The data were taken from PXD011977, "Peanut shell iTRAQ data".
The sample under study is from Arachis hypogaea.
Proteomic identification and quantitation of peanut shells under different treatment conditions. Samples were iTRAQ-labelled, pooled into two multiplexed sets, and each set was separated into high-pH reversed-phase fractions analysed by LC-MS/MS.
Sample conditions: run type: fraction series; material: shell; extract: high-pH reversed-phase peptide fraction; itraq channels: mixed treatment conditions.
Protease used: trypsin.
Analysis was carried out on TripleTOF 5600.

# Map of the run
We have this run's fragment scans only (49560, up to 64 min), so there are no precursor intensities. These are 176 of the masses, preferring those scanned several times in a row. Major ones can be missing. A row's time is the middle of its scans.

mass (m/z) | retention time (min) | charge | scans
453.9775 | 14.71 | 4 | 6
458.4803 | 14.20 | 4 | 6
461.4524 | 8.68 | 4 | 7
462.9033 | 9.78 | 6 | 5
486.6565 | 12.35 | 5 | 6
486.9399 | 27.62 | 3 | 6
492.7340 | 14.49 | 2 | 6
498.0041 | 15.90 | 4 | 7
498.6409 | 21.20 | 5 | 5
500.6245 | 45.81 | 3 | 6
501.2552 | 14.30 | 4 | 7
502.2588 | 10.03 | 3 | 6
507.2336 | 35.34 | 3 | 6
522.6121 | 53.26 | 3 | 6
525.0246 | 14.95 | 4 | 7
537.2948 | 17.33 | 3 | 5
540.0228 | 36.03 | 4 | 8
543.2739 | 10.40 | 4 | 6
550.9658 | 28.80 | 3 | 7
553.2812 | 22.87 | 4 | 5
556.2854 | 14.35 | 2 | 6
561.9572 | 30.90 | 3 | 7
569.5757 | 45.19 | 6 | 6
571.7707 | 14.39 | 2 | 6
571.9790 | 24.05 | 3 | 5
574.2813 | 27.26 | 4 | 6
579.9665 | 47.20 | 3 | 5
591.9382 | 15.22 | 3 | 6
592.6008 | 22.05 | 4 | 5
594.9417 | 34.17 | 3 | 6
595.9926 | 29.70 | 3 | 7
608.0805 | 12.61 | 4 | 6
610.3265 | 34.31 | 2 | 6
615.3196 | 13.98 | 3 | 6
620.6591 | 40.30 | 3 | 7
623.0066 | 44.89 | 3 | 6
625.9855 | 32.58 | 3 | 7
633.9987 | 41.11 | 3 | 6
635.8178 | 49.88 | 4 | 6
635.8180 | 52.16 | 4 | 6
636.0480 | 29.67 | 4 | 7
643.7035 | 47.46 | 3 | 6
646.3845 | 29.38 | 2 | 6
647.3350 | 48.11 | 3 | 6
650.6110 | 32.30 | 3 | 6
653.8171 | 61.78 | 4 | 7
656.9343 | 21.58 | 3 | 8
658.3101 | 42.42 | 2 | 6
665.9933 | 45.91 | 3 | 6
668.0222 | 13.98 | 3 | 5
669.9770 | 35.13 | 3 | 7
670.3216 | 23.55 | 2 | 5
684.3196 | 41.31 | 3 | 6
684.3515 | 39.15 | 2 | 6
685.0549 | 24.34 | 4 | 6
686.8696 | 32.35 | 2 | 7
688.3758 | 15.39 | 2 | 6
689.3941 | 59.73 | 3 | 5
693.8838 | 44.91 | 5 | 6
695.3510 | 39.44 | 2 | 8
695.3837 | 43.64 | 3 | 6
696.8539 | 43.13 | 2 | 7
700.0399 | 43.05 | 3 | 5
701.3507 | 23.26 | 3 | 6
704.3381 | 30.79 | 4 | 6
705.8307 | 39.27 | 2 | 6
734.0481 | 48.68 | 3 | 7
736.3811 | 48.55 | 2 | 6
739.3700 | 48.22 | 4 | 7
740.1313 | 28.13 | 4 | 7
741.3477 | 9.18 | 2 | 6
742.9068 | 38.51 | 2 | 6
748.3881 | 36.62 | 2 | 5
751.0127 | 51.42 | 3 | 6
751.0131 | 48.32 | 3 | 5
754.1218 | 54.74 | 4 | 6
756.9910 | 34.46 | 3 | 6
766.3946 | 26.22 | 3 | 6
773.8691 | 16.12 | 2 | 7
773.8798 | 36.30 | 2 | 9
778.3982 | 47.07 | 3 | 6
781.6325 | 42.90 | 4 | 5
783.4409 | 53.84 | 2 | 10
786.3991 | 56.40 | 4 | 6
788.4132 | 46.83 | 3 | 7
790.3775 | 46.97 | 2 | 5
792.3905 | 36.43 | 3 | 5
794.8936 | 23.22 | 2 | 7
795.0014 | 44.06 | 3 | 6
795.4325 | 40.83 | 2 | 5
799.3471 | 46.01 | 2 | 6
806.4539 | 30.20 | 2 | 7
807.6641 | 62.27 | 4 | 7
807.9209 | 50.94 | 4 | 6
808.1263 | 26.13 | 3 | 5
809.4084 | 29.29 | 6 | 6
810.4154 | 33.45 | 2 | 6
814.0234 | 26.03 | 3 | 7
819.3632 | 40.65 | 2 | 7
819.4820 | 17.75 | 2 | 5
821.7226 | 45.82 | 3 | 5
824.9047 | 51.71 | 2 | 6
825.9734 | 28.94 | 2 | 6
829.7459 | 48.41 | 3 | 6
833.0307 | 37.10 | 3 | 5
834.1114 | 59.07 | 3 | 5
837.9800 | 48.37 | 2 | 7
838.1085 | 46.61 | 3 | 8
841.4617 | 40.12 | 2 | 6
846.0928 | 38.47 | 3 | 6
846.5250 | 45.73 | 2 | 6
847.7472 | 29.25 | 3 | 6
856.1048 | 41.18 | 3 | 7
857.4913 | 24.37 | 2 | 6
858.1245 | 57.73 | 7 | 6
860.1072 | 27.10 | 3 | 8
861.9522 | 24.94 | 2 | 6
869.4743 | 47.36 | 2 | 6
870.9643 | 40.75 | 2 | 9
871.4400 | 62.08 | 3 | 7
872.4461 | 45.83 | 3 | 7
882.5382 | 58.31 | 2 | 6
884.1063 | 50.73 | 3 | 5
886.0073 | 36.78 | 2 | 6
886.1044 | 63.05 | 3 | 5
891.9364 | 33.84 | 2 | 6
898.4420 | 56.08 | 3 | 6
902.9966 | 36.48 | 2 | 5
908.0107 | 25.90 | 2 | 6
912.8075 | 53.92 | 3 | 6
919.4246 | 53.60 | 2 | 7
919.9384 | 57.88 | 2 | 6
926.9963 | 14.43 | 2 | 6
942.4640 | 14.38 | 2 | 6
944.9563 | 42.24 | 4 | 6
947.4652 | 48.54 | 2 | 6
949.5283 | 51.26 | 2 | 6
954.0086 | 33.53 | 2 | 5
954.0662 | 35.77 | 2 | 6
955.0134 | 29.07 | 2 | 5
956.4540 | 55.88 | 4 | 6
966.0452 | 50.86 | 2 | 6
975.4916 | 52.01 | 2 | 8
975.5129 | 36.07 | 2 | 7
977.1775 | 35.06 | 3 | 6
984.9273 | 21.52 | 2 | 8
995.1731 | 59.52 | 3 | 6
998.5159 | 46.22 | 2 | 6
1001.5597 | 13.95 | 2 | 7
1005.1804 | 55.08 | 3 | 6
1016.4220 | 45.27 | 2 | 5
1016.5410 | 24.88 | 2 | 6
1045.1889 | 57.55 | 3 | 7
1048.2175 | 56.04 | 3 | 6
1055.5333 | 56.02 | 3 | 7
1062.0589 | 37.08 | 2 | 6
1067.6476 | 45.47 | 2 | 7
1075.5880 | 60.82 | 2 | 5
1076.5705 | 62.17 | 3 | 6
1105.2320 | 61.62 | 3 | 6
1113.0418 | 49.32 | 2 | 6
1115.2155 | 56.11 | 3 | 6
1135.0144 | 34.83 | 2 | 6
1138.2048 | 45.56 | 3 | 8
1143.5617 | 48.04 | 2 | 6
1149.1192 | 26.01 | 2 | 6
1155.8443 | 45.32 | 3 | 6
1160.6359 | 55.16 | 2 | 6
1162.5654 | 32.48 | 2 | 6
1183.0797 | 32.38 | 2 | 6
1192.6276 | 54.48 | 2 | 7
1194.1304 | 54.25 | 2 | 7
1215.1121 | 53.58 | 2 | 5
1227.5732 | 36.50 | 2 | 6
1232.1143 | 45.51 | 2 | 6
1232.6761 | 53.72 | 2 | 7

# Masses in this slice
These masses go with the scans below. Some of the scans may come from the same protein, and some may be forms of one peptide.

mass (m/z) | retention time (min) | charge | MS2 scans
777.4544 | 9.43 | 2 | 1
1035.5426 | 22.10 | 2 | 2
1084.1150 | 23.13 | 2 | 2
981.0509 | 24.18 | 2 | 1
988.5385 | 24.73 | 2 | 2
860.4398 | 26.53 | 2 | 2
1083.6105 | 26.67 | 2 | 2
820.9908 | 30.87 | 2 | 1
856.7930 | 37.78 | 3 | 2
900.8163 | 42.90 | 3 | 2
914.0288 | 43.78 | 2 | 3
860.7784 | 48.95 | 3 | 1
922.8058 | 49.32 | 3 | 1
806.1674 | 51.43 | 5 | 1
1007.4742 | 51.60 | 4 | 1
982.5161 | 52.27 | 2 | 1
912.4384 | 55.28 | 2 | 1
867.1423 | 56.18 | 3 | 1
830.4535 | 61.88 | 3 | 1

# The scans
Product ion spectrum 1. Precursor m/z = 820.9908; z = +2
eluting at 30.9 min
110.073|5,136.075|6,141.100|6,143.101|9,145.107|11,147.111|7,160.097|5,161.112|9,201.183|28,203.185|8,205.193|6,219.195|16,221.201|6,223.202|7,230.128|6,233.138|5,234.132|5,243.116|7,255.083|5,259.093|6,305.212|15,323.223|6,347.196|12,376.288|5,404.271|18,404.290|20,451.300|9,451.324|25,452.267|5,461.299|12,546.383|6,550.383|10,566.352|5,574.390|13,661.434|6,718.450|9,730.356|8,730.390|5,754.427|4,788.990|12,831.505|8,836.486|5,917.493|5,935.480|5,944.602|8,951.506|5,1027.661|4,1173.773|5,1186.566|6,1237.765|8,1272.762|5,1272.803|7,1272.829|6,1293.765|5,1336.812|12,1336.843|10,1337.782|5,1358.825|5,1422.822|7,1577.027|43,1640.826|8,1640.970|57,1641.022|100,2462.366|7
Peak assignments: 451.324 y1 | 550.383 y2 | 1237.765 y9 | 404.290 b1 | 461.299 b2 | 574.390 b3 | 661.434 b4 | 718.450 b5 | 831.505 b6 | 944.602 b7 | 1173.773 y9-CH4SO | 1027.661 b8-CH4SO | 376.288 a1 | 546.383 a3 | 1641.022 prec | 305.212 whole tag
Proposed sequence: [+304.2054]-VGLSGILM[+15.9949]VK[+304.2054] - near certain, 99%
Source protein: Amine oxidase (Ahy_A08g040399, A0A445BZ60)

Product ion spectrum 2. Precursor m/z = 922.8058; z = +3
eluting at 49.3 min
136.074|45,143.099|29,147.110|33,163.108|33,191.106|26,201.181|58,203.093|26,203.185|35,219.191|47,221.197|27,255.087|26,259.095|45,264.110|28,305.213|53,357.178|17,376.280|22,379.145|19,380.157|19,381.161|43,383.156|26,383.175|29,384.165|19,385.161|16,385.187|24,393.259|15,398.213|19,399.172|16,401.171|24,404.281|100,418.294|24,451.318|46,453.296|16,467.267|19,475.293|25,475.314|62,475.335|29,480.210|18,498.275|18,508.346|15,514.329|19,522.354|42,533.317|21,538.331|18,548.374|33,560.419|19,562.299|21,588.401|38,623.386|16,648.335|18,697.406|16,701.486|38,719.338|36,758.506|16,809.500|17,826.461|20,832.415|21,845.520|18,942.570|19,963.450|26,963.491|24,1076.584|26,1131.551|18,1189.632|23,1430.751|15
Peak assignments: nothing assigned
Proposed sequence: no confident match

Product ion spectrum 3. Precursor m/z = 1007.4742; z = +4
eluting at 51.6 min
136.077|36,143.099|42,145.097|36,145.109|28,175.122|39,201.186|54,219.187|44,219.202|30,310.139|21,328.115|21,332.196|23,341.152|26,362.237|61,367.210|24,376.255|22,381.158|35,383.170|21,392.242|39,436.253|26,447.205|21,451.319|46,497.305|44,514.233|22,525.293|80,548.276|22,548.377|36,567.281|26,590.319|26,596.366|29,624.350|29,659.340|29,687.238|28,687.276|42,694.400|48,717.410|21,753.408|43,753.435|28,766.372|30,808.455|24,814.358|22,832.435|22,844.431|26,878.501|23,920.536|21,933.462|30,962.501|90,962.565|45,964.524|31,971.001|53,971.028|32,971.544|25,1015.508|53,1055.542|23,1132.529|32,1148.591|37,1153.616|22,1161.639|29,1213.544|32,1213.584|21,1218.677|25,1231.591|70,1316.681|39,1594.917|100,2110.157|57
Peak assignments: 175.122 y1 | 548.276 y4 | 766.372 y6 | 962.501 y8 | 2110.157 y15 | 1055.542 y15²⁺ | 362.237 b1 | 525.293 b2 | 624.350 b3 | 753.408 b4 | 1015.508 b6 | 1231.591 b8 | 933.462 y13-H2O²⁺ | 1213.584 b8-H2O | 497.305 a2 | 596.366 a3 | 310.139 internal-PPD | 328.115 internal-PDD | 332.196 internal-AFL | 808.455 internal-PYK[+304.2054]D | 136.077 imm Y
Proposed sequence: [+304.2054]-GYVEFDESPPDDFDPENPYK[+304.2054]DPVAFLEMR - very likely, 90%
Source protein: NADH dehydrogenase [ubiquinone] 1 beta subcomplex subunit 10-B (Ahy_A05g023038, A0A445D291)

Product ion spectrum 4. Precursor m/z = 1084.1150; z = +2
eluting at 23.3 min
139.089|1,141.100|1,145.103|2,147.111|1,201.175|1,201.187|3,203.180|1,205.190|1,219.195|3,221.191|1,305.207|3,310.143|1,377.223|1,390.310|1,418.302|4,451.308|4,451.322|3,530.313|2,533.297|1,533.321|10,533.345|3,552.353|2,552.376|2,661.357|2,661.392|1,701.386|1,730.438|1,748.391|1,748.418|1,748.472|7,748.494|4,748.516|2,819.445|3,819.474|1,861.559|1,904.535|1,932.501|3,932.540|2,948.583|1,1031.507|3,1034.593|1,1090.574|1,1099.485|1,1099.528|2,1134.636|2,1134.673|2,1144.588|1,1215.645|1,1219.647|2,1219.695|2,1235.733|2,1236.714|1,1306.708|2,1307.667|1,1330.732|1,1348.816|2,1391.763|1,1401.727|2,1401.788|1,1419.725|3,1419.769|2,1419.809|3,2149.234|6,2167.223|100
Peak assignments: 451.322 y1 | 552.376 y2 | 748.494 y4 | 861.559 y5 | 948.583 y6 | 1134.673 y8 | 1235.733 y9 | 1348.816 y10 | 1419.809 y11 | 418.302 b1 | 533.321 b2 | 661.392 b3 | 748.418 b4 | 819.445 b5 | 932.540 b6 | 1090.574 b8 | 1219.647 b9 | 1306.708 b10 | 1419.769 b11 | 530.313 y7-H2O²⁺ | 1401.788 y11-H2O | 1401.727 b11-H2O | 390.310 a1 | 904.535 a6 | 1391.763 a11
Proposed sequence: [+304.2054]-IDQSALTGESLPVTK[+304.2054] - near certain, 99%
Source protein: Plasma membrane ATPase (Ahy_A04g020463, A0A445DHT1)

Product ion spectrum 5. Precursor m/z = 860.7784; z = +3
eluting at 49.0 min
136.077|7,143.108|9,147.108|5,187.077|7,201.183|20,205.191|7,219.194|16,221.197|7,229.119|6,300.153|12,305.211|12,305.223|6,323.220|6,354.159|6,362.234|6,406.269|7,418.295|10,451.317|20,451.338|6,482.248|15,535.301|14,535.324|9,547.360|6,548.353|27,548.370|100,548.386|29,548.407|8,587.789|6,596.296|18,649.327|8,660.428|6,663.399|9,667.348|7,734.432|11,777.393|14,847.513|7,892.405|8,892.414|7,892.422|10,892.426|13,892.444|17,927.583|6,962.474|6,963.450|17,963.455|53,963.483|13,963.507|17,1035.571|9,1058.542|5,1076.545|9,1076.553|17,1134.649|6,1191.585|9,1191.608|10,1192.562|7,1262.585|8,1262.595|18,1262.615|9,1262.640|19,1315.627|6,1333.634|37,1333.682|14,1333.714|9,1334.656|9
Peak assignments: 451.317 y1 | 548.370 y2 | 663.399 y3 | 734.432 y4 | 847.513 y5 | 1035.571 y7 | 1134.649 y8 | 406.269 b1 | 535.301 b2 | 649.327 b3 | 777.393 b4 | 892.426 b5 | 963.455 b6 | 1076.553 b7 | 1191.585 b8 | 1262.615 b9 | 1333.634 b10 | 1058.542 b7-H2O | 1315.627 b10-H2O | 229.119 internal-ID | 300.153 internal-DAI | 305.211 whole tag | 1334.656 b10 13C
Proposed sequence: [+304.2054]-TENQDAIDAAIVGMLADPK[+304.2054] - near certain, 99%
Source protein: Plasma membrane ATPase (Ahy_A04g020463, A0A445DHT1)

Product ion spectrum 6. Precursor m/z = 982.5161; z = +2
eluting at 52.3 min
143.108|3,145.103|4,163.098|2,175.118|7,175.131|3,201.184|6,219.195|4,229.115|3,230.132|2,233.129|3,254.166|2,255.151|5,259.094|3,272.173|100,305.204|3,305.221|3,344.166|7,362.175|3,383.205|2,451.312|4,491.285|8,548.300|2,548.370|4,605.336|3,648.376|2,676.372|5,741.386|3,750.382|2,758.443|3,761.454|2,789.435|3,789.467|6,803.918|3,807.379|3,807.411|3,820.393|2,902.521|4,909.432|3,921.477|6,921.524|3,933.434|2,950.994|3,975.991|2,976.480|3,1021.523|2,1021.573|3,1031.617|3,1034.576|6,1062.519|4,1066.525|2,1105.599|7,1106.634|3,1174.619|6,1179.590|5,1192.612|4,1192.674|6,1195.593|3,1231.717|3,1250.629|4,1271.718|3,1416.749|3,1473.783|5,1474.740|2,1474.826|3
Peak assignments: 175.118 y1 | 272.173 y2 | 820.393 y7 | 1062.519 y9 | 1416.749 y13 | 1473.783 y14 | 491.285 b1 | 548.300 b2 | 605.336 b3 | 676.372 b4 | 789.467 b5 | 902.521 b6 | 1031.617 b7 | 1231.717 b9 | 254.166 y2-H2O | 255.151 y2-NH3 | 648.376 a4 | 761.454 a5
Proposed sequence: [+304.2054]-WGGALIELSAFQDPR - near certain, 99%
Source protein: Mitochondrial import receptor subunit TOM20 (Ahy_A10g050602, A0A445B9X9)

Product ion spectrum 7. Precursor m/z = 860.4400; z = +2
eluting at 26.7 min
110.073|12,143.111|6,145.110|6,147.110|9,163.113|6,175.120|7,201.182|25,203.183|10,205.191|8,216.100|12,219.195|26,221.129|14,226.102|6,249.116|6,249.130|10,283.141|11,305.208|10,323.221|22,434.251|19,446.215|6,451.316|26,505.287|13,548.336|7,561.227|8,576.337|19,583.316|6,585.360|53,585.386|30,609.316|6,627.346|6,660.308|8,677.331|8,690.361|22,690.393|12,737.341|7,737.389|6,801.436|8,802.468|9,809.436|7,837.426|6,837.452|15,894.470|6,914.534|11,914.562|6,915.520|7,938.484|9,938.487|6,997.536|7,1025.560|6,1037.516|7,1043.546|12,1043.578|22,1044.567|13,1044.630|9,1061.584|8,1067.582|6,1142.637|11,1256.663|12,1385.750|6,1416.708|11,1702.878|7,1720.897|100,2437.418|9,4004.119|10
Peak assignments: 175.120 y1 | 585.360 y5 | 801.436 y7 | 914.534 y8 | 1043.578 y9 | 1142.637 y10 | 1256.663 y11 | 249.130 b2 | 677.331 b6 | 1025.560 y9-H2O | 446.215 b4-H2O | 561.227 b5-NH3 | 660.308 b6-NH3 | 221.129 a2 | 1044.567 y9 13C
Proposed sequence: TFSQNVELTDPIISR - near certain, 99%
Source protein: DNA replication licensing factor MCM2 (Ahy_A01g001093, A0A445EM19)

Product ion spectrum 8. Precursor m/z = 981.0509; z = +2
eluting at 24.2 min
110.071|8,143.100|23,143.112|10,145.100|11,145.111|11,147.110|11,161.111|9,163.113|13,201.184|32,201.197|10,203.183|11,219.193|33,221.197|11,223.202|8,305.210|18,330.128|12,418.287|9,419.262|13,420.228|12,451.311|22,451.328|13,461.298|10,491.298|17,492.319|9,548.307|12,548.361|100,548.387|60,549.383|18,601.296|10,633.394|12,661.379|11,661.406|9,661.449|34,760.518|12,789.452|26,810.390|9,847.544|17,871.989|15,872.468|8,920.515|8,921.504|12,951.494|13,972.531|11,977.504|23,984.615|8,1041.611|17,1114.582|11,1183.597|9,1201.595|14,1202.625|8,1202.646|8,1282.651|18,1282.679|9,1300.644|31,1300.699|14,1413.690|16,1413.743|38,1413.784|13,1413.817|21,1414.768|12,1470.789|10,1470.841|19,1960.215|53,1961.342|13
Peak assignments: 451.311 y1 | 548.361 y2 | 661.449 y3 | 760.518 y4 | 847.544 y5 | 984.615 y6 | 1041.611 y7 | 1413.817 y10 | 1470.841 y11 | 491.298 b1 | 548.307 b2 | 661.406 b3 | 789.452 b4 | 920.515 b5 | 977.504 b6 | 1114.582 b7 | 1201.595 b8 | 601.296 b8²⁺ | 1300.699 b9 | 1413.743 b10 | 1183.597 b8-H2O | 1282.679 b9-H2O | 633.394 a3 | 972.531 prec-NH3²⁺ | 110.071 imm H | 305.210 whole tag | 1414.768 b10 13C
Proposed sequence: [+304.2054]-WGLQMGHSVLPK[+304.2054] - near certain, 99%
Source protein: NADP-dependent oxidoreductase domain-containing protein (Ahy_B04g072631, A0A444ZNL5)

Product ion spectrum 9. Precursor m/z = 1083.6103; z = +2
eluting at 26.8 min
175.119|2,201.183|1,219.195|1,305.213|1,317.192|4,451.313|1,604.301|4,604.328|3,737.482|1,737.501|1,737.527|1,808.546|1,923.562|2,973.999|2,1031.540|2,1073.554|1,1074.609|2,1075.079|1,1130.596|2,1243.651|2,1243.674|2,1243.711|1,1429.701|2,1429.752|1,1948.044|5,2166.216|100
Peak assignments: 175.119 y1 | 317.192 y3 | 604.301 y6 | 1073.554 y11 | 1130.596 y12 | 1243.674 y13 | 1429.752 y15 | 737.501 b1 | 808.546 b2 | 923.562 b3 | 1074.609 prec-H2O²⁺ | 1075.079 prec-NH3²⁺ | 2166.216 prec | 305.213 whole tag
Proposed sequence: [+304.2054]-K[+304.2054]ADIGIAVADATDAAR - near certain, 99%
Source protein: Plasma membrane ATPase (Ahy_A04g020463, A0A445DHT1)

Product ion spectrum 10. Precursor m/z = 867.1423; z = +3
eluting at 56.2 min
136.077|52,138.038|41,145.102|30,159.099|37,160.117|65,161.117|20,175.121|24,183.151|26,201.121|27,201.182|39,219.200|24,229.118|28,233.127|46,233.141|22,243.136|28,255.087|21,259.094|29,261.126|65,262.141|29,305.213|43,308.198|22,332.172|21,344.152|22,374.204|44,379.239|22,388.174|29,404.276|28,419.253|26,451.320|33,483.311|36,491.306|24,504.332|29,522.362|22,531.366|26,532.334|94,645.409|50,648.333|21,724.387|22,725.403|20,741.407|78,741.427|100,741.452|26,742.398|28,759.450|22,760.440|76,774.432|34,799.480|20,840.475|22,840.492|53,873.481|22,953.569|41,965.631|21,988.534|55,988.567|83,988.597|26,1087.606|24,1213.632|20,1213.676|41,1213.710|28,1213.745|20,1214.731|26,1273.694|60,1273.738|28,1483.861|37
Peak assignments: 175.121 y1 | 262.141 y2 | 741.427 y7 | 840.492 y8 | 953.569 y9 | 1213.710 y11 | 419.253 b1 | 532.334 b2 | 645.409 b3 | 760.440 b4 | 988.567 b6 | 1087.606 b7 | 1273.694 b9 | 1483.861 b11 | 724.387 y7-NH3 | 504.332 a2 | 308.198 internal-PPI | 374.204 internal-LPY | 136.077 imm Y | 305.213 whole tag | 1214.731 y11 13C
Proposed sequence: [+304.2054]-NLIDLDVADLPYIVPPIATSR - near certain, 99%
Source protein: Uncharacterized protein (Ahy_A06g028887, A0A445CRU3)

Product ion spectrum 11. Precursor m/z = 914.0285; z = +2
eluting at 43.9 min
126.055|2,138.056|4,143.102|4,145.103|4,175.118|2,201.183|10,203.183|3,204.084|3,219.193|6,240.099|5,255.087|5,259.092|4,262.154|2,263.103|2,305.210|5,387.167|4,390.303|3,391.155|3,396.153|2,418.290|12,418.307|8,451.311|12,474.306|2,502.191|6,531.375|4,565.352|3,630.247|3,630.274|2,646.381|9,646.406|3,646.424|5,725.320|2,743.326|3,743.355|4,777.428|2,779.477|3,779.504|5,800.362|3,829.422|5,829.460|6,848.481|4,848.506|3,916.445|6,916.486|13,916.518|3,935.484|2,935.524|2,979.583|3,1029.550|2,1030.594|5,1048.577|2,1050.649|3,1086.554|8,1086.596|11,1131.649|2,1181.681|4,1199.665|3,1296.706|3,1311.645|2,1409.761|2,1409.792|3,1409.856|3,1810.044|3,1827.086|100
Peak assignments: 451.311 y1 | 565.352 y2 | 779.504 y4 | 979.583 y6 | 1050.649 y7 | 1181.681 y8 | 1296.706 y9 | 1409.792 y10 | 418.290 b1 | 531.375 b2 | 646.406 b3 | 777.428 b4 | 848.481 b5 | 935.524 b6 | 1048.577 b7 | 1030.594 b7-H2O | 1131.649 b8-H2O | 390.303 a1 | 1827.086 prec | 305.210 whole tag
Proposed sequence: [+304.2054]-ILDMASITLNK[+304.2054] - near certain, 99%
Source protein: Serine hydroxymethyltransferase (Ahy_B04g072808, A0A444ZP19)

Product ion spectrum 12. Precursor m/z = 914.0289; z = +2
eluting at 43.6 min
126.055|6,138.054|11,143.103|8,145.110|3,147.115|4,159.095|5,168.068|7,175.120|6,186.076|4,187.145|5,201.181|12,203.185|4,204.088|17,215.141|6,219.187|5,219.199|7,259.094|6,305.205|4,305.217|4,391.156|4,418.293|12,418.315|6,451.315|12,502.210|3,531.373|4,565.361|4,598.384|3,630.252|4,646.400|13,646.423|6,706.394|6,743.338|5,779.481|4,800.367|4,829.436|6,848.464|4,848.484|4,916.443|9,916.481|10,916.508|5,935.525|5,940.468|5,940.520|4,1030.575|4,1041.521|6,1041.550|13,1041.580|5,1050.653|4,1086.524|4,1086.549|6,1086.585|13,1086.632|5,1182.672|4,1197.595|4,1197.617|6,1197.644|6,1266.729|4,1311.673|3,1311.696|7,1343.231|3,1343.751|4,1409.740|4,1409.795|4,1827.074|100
The same precursor as scan 11 and at about the same time. The peaks in common include that scan's b2, b3, b5, b6, y1, y2, y7 and y10.
Peak assignments: 451.315 y1 | 565.361 y2 | 779.481 y4 | 1050.653 y7 | 1409.795 y10 | 418.293 b1 | 531.373 b2 | 646.400 b3 | 848.484 b5 | 935.525 b6 | 1030.575 b7-H2O | 1827.074 prec
Proposed sequence: [+304.2054]-ILDMASITLNK[+304.2054] - very likely, 90%
Source protein: Serine hydroxymethyltransferase (Ahy_B04g072808, A0A444ZP19)

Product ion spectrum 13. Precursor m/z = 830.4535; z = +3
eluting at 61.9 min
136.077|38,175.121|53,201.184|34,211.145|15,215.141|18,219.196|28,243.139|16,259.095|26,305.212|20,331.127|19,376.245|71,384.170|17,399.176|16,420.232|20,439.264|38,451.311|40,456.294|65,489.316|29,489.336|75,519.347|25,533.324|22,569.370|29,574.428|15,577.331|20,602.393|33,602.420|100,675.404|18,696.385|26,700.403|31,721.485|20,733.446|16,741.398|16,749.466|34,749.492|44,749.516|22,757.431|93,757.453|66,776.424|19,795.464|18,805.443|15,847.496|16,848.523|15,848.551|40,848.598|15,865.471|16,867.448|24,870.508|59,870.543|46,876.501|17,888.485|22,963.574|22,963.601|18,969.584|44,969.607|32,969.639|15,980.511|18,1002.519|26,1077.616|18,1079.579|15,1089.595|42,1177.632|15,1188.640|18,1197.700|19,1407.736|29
Peak assignments: 175.121 y1 | 456.294 y4 | 569.370 y5 | 700.403 y6 | 757.431 y7 | 870.508 y8 | 969.584 y9 | 1197.700 y11 | 376.245 b1 | 489.336 b2 | 602.420 b3 | 749.492 b4 | 848.551 b5 | 963.574 b6 | 1077.616 b7 | 1407.736 b11 | 439.264 y4-NH3 | 533.324 y10-NH3²⁺ | 574.428 a3 | 721.485 a4 | 211.145 internal-LP | 331.127 internal-SGAD | 305.212 whole tag
Proposed sequence: [+304.2054]-ALLFVDNSGADIVLGMLPLAR - near certain, 99%
Source protein: Pantothenate kinase 2 (Ahy_B10g105304, A0A444X7N7)

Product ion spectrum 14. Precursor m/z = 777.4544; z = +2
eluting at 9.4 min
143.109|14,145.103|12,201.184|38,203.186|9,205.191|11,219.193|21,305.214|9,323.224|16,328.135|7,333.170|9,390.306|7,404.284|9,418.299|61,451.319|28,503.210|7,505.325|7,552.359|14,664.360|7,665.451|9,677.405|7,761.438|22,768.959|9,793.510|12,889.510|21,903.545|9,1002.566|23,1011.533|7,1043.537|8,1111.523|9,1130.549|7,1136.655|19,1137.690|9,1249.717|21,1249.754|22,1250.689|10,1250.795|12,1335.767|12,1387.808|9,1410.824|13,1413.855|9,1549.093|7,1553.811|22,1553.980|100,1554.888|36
Peak assignments: 451.319 y1 | 552.359 y2 | 665.451 y3 | 793.510 y5 | 1136.655 y8 | 418.299 b1 | 505.325 b2 | 761.438 b4 | 889.510 b6 | 1002.566 b7 | 903.545 y6-H2O | 390.306 a1 | 768.959 prec-NH3²⁺ | 305.214 whole tag
Proposed sequence: [+304.2054]-LSQQGAITK[+304.2054] - near certain, 99%
Source protein: Plasma membrane ATPase (Ahy_A04g020463, A0A445DHT1)

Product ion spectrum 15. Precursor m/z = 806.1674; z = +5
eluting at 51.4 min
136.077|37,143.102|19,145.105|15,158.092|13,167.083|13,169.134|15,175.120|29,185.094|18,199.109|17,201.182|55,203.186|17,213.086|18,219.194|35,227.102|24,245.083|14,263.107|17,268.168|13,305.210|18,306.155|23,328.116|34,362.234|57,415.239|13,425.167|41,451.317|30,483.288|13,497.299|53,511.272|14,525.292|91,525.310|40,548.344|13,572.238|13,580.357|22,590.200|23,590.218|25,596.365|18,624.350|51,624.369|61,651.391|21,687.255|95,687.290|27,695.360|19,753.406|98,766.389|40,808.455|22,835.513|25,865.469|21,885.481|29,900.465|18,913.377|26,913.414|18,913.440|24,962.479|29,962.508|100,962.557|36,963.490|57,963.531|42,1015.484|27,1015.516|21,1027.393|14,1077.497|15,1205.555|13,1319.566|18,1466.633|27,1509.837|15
Same neutral mass as scan 3, in a different charge state and at about the same time. The peaks in common include that scan's b1, b2, b4, b6, y1, y6 and y8.
Peak assignments: 175.120 y1 | 306.155 y2 | 695.360 y5 | 766.389 y6 | 865.469 y7 | 962.508 y8 | 1509.837 y10 | 885.481 y12²⁺ | 362.234 b1 | 525.292 b2 | 624.369 b3 | 753.406 b4 | 900.465 b5 | 1015.516 b6 | 158.092 y1-NH3 | 497.299 a2 | 596.365 a3 | 268.168 internal-PVA | 328.116 internal-PDD | 415.239 internal-PVAF | 425.167 internal-PPDD | 572.238 internal-PPDDF | 590.200 internal-PDDFD | 687.255 internal-PPDDFD | 808.455 internal-PYK[+304.2054]D | 136.077 imm Y | 305.210 whole tag
Proposed sequence: [+304.2054]-GYVEFDESPPDDFDPENPYK[+304.2054]DPVAFLEMR - near certain, 99%
Source protein: NADH dehydrogenase [ubiquinone] 1 beta subcomplex subunit 10-B (Ahy_A05g023038, A0A445D291)

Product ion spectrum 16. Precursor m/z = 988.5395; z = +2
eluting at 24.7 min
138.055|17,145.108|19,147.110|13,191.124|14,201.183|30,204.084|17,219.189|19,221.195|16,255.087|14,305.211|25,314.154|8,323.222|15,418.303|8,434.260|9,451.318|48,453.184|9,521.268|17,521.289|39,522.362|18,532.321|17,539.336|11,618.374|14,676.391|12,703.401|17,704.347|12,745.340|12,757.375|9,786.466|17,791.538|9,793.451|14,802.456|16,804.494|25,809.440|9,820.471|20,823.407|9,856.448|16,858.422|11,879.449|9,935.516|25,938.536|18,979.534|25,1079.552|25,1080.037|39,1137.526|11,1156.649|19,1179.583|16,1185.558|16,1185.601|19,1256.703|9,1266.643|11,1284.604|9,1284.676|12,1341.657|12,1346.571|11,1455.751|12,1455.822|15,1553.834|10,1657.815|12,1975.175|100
Peak assignments: 451.318 y1 | 522.362 y2 | 791.538 y5 | 1156.649 y8 | 1455.822 y11 | 521.289 b2 | 820.471 b5 | 1185.601 b8 | 1284.676 b9 | 1341.657 b10 | 1553.834 y12-NH3 | 703.401 b4-H2O | 802.456 b5-H2O | 1266.643 b9-H2O | 979.534 prec-H2O²⁺ | 305.211 whole tag
Proposed sequence: [+304.2054]-TDLSVSYDVGLAK[+304.2054] - near certain, 99%
Source protein: glucan endo-1,3-beta-D-glucosidase (Ahy_A07g036300, A0A445CFT6)

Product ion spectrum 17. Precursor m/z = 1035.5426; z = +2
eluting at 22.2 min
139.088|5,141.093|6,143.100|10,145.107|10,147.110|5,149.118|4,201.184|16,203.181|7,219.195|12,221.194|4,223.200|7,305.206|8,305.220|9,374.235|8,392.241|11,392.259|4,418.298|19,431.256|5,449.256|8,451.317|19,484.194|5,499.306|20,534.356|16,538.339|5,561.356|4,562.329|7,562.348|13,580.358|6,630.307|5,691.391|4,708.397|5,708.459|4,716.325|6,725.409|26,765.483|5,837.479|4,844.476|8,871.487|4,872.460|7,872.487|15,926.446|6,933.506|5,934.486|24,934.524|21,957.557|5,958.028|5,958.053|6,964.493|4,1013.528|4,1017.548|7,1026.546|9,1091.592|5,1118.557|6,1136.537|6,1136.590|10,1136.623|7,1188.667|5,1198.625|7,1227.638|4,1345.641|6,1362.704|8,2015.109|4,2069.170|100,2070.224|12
Peak assignments: 451.317 y1 | 580.358 y2 | 708.397 y3 | 837.479 y4 | 934.524 y5 | 1198.625 y7 | 1345.641 y8 | 392.241 b1 | 449.256 b2 | 562.348 b3 | 725.409 b4 | 872.487 b5 | 1136.590 b7 | 1362.704 b9 | 691.391 y3-NH3 | 431.256 b2-H2O | 1017.548 b6-H2O | 1118.557 b7-H2O | 534.356 a3 | 844.476 a5 | 1026.546 prec-H2O²⁺ | 305.206 whole tag
Proposed sequence: [+304.2054]-SGIYFYTPEQEK[+304.2054] - near certain, 99%
Source protein: peptide-methionine (S)-S-oxide reductase (Ahy_A07g031300, A0A444YF45)

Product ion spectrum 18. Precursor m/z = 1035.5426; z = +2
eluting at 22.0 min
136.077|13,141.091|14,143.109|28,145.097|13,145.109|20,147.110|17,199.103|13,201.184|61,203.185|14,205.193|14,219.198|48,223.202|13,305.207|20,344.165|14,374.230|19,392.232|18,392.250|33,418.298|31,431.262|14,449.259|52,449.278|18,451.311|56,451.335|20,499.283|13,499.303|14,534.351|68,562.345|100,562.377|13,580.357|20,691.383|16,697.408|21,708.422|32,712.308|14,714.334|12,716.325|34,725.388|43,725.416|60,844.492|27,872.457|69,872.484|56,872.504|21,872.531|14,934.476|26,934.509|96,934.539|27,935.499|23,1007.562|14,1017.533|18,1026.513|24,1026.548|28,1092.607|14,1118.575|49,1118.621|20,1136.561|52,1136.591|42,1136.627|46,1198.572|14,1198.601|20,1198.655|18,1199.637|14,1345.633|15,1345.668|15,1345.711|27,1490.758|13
The same precursor as scan 17 and at about the same time. Shared peaks include scan 17's b3, b4, b5, b7, y1, y2, y5 and y7.
Peak assignments: 451.311 y1 | 580.357 y2 | 708.422 y3 | 934.509 y5 | 1198.601 y7 | 1345.711 y8 | 392.250 b1 | 449.259 b2 | 562.345 b3 | 725.416 b4 | 872.484 b5 | 1136.591 b7 | 1490.758 b10 | 691.383 y3-NH3 | 431.262 b2-H2O | 1017.533 b6-H2O | 1118.575 b7-H2O | 534.351 a3 | 697.408 a4 | 844.492 a5 | 1026.548 prec-H2O²⁺ | 199.103 internal-TP | 136.077 imm Y | 305.207 whole tag | 935.499 y5 13C
Proposed sequence: [+304.2054]-SGIYFYTPEQEK[+304.2054] - near certain, 99%
Source protein: peptide-methionine (S)-S-oxide reductase (Ahy_A07g031300, A0A444YF45)

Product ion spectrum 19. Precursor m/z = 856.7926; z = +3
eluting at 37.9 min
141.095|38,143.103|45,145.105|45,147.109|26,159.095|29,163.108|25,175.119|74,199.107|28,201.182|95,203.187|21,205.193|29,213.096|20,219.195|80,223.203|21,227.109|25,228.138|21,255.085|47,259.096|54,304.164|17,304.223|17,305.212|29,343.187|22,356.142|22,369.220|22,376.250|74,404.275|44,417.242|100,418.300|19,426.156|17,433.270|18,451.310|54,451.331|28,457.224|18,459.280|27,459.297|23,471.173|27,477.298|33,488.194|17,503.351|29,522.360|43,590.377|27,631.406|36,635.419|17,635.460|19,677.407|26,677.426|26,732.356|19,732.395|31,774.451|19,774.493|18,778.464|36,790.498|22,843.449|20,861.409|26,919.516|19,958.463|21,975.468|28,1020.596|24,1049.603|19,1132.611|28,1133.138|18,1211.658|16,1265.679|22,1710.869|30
Peak assignments: 175.119 y1 | 304.164 y2 | 417.242 y3 | 732.395 y6 | 861.409 y7 | 975.468 y8 | 376.250 b1 | 477.298 b2 | 590.377 b3 | 677.407 b4 | 790.498 b5 | 919.516 b6 | 1133.138 b15²⁺ | 958.463 y8-NH3 | 459.280 b2-H2O | 457.224 internal-VDLE | 305.212 whole tag
Proposed sequence: [+304.2054]-ATISLEEIK[+304.2054]NETVDLER - near certain, 99%
Source protein: Plasma membrane ATPase (Ahy_A04g020463, A0A445DHT1)

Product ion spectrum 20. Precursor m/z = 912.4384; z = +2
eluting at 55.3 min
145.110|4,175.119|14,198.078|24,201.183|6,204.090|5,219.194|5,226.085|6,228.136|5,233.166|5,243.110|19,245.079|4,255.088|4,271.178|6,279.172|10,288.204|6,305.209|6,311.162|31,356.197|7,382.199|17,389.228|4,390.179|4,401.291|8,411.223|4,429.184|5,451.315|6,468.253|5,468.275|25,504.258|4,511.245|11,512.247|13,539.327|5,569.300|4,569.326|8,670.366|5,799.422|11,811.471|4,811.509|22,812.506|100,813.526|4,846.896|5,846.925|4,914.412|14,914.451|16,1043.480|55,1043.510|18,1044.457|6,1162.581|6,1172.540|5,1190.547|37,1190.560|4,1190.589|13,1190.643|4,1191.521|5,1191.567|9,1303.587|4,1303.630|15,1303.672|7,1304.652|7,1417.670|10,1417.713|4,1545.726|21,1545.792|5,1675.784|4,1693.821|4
Peak assignments: 279.172 y2 | 468.275 b1 | 569.326 b2 | 670.366 b3 | 799.422 b4 | 914.451 b5 | 1043.480 b6 | 1190.547 b7 | 1303.630 b8 | 1417.670 b9 | 1545.726 b10 | 1172.540 b7-H2O | 1675.784 b11-NH3 | 356.197 internal-LNQ | 390.179 internal-NQF | 305.209 whole tag | 1304.652 b8 13C
Proposed sequence: [+304.2054]-YTTEDEFLNQFI - near certain, 99%
Source protein: NmrA-like domain-containing protein (Ahy_B03g068096, A0A445A8V9)

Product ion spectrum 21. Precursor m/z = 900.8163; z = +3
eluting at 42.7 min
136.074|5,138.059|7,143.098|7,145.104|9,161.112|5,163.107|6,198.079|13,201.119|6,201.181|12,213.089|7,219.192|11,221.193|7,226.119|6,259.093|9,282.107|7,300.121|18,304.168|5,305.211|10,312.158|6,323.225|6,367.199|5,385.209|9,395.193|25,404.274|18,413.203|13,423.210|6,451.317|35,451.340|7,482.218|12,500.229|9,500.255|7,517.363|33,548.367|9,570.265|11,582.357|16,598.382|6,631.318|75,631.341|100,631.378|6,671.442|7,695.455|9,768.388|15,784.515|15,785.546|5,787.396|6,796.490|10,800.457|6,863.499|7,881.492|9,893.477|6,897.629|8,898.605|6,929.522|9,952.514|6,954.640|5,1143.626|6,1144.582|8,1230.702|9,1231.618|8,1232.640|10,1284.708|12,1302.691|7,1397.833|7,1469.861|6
Peak assignments: 451.317 y1 | 582.357 y2 | 695.455 y3 | 796.490 y4 | 1144.582 y7 | 1231.618 y8 | 1302.691 y9 | 404.274 b1 | 517.363 b2 | 671.442 b4 | 784.515 b5 | 897.629 b6 | 954.640 b7 | 1284.708 b11 | 1397.833 b12 | 305.211 whole tag | 1232.640 y8 13C
Proposed sequence: [+304.2054]-VLPGLLGGSADLASSNM[+15.9949]TLMK[+304.2054] as its M+1 isotope - near certain, 98%
Source protein: transketolase (Ahy_A02g006335, A0A445EA33)

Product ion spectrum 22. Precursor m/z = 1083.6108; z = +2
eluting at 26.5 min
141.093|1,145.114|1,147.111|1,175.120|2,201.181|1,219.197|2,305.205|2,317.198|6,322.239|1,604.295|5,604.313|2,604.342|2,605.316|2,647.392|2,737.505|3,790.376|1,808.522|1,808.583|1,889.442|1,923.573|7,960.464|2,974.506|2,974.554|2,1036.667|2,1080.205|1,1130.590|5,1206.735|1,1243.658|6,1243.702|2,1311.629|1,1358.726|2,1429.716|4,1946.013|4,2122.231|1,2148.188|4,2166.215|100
Same precursor as scan 9 and at about the same time. Shared peaks include scan 9's b1, b3, y1, y3, y6, y12 and y13.
Peak assignments: 175.120 y1 | 317.198 y3 | 604.313 y6 | 790.376 y8 | 889.442 y9 | 960.464 y10 | 1130.590 y12 | 1243.658 y13 | 1358.726 y14 | 1429.716 y15 | 737.505 b1 | 808.522 b2 | 923.573 b3 | 1036.667 b4 | 1206.735 b6
Proposed sequence: [+304.2054]-K[+304.2054]ADIGIAVADATDAAR - near certain, 99%
Source protein: Plasma membrane ATPase (Ahy_A04g020463, A0A445DHT1)

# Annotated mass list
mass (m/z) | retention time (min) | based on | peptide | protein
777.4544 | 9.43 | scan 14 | [+304.2054]-LSQQGAITK[+304.2054] | Plasma membrane ATPase (A0A445DHT1)
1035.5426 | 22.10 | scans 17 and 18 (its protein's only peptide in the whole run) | [+304.2054]-SGIYFYTPEQEK[+304.2054] | peptide-methionine (S)-S-oxide reductase (A0A444YF45) (rests on one peptide)
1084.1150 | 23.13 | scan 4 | [+304.2054]-IDQSALTGESLPVTK[+304.2054] | Plasma membrane ATPase (A0A445DHT1)
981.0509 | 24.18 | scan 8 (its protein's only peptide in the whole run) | [+304.2054]-WGLQMGHSVLPK[+304.2054] | NADP-dependent oxidoreductase domain-containing protein (A0A444ZNL5) (rests on one peptide)
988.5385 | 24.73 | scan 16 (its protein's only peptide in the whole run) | [+304.2054]-TDLSVSYDVGLAK[+304.2054] | glucan endo-1,3-beta-D-glucosidase (A0A445CFT6) (rests on one peptide)
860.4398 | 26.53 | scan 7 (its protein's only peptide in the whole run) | TFSQNVELTDPIISR | DNA replication licensing factor MCM2 (A0A445EM19) (rests on one peptide)
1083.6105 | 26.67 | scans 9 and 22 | [+304.2054]-K[+304.2054]ADIGIAVADATDAAR | Plasma membrane ATPase (A0A445DHT1)
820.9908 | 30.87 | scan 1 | [+304.2054]-VGLSGILM[+15.9949]VK[+304.2054] | Amine oxidase (A0A445BZ60)
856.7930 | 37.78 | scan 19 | [+304.2054]-ATISLEEIK[+304.2054]NETVDLER | Plasma membrane ATPase (A0A445DHT1)
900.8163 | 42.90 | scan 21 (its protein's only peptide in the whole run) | [+304.2054]-VLPGLLGGSADLASSNM[+15.9949]TLMK[+304.2054] as its M+1 isotope | transketolase (A0A445EA33) (rests on one peptide)
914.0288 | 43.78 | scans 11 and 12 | [+304.2054]-ILDMASITLNK[+304.2054] | Serine hydroxymethyltransferase (A0A444ZP19)
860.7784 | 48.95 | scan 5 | [+304.2054]-TENQDAIDAAIVGMLADPK[+304.2054] | Plasma membrane ATPase (A0A445DHT1)
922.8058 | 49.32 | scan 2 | not assigned | -
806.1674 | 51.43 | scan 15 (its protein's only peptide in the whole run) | [+304.2054]-GYVEFDESPPDDFDPENPYK[+304.2054]DPVAFLEMR | NADH dehydrogenase [ubiquinone] 1 beta subcomplex subunit 10-B (A0A445D291) (rests on one peptide)
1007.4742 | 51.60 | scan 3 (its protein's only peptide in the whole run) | [+304.2054]-GYVEFDESPPDDFDPENPYK[+304.2054]DPVAFLEMR | NADH dehydrogenase [ubiquinone] 1 beta subcomplex subunit 10-B (A0A445D291) (rests on one peptide)
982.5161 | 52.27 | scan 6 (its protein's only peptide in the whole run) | [+304.2054]-WGGALIELSAFQDPR | Mitochondrial import receptor subunit TOM20 (A0A445B9X9) (rests on one peptide)
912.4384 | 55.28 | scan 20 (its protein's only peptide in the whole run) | [+304.2054]-YTTEDEFLNQFI | NmrA-like domain-containing protein (A0A445A8V9) (rests on one peptide)
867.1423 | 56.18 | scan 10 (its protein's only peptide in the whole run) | [+304.2054]-NLIDLDVADLPYIVPPIATSR | Uncharacterized protein (A0A445CRU3) (rests on one peptide)
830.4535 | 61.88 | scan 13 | [+304.2054]-ALLFVDNSGADIVLGMLPLAR | Pantothenate kinase 2 (A0A444X7N7)

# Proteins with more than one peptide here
- Scans 4, 5, 9, 14, 19 and 22: 5 peptides of Plasma membrane ATPase (Ahy_A04g020463, A0A445DHT1). These scans cover residues 6-22, 182-196, 310-318, 374-392 and 604-619 of its 955 residues.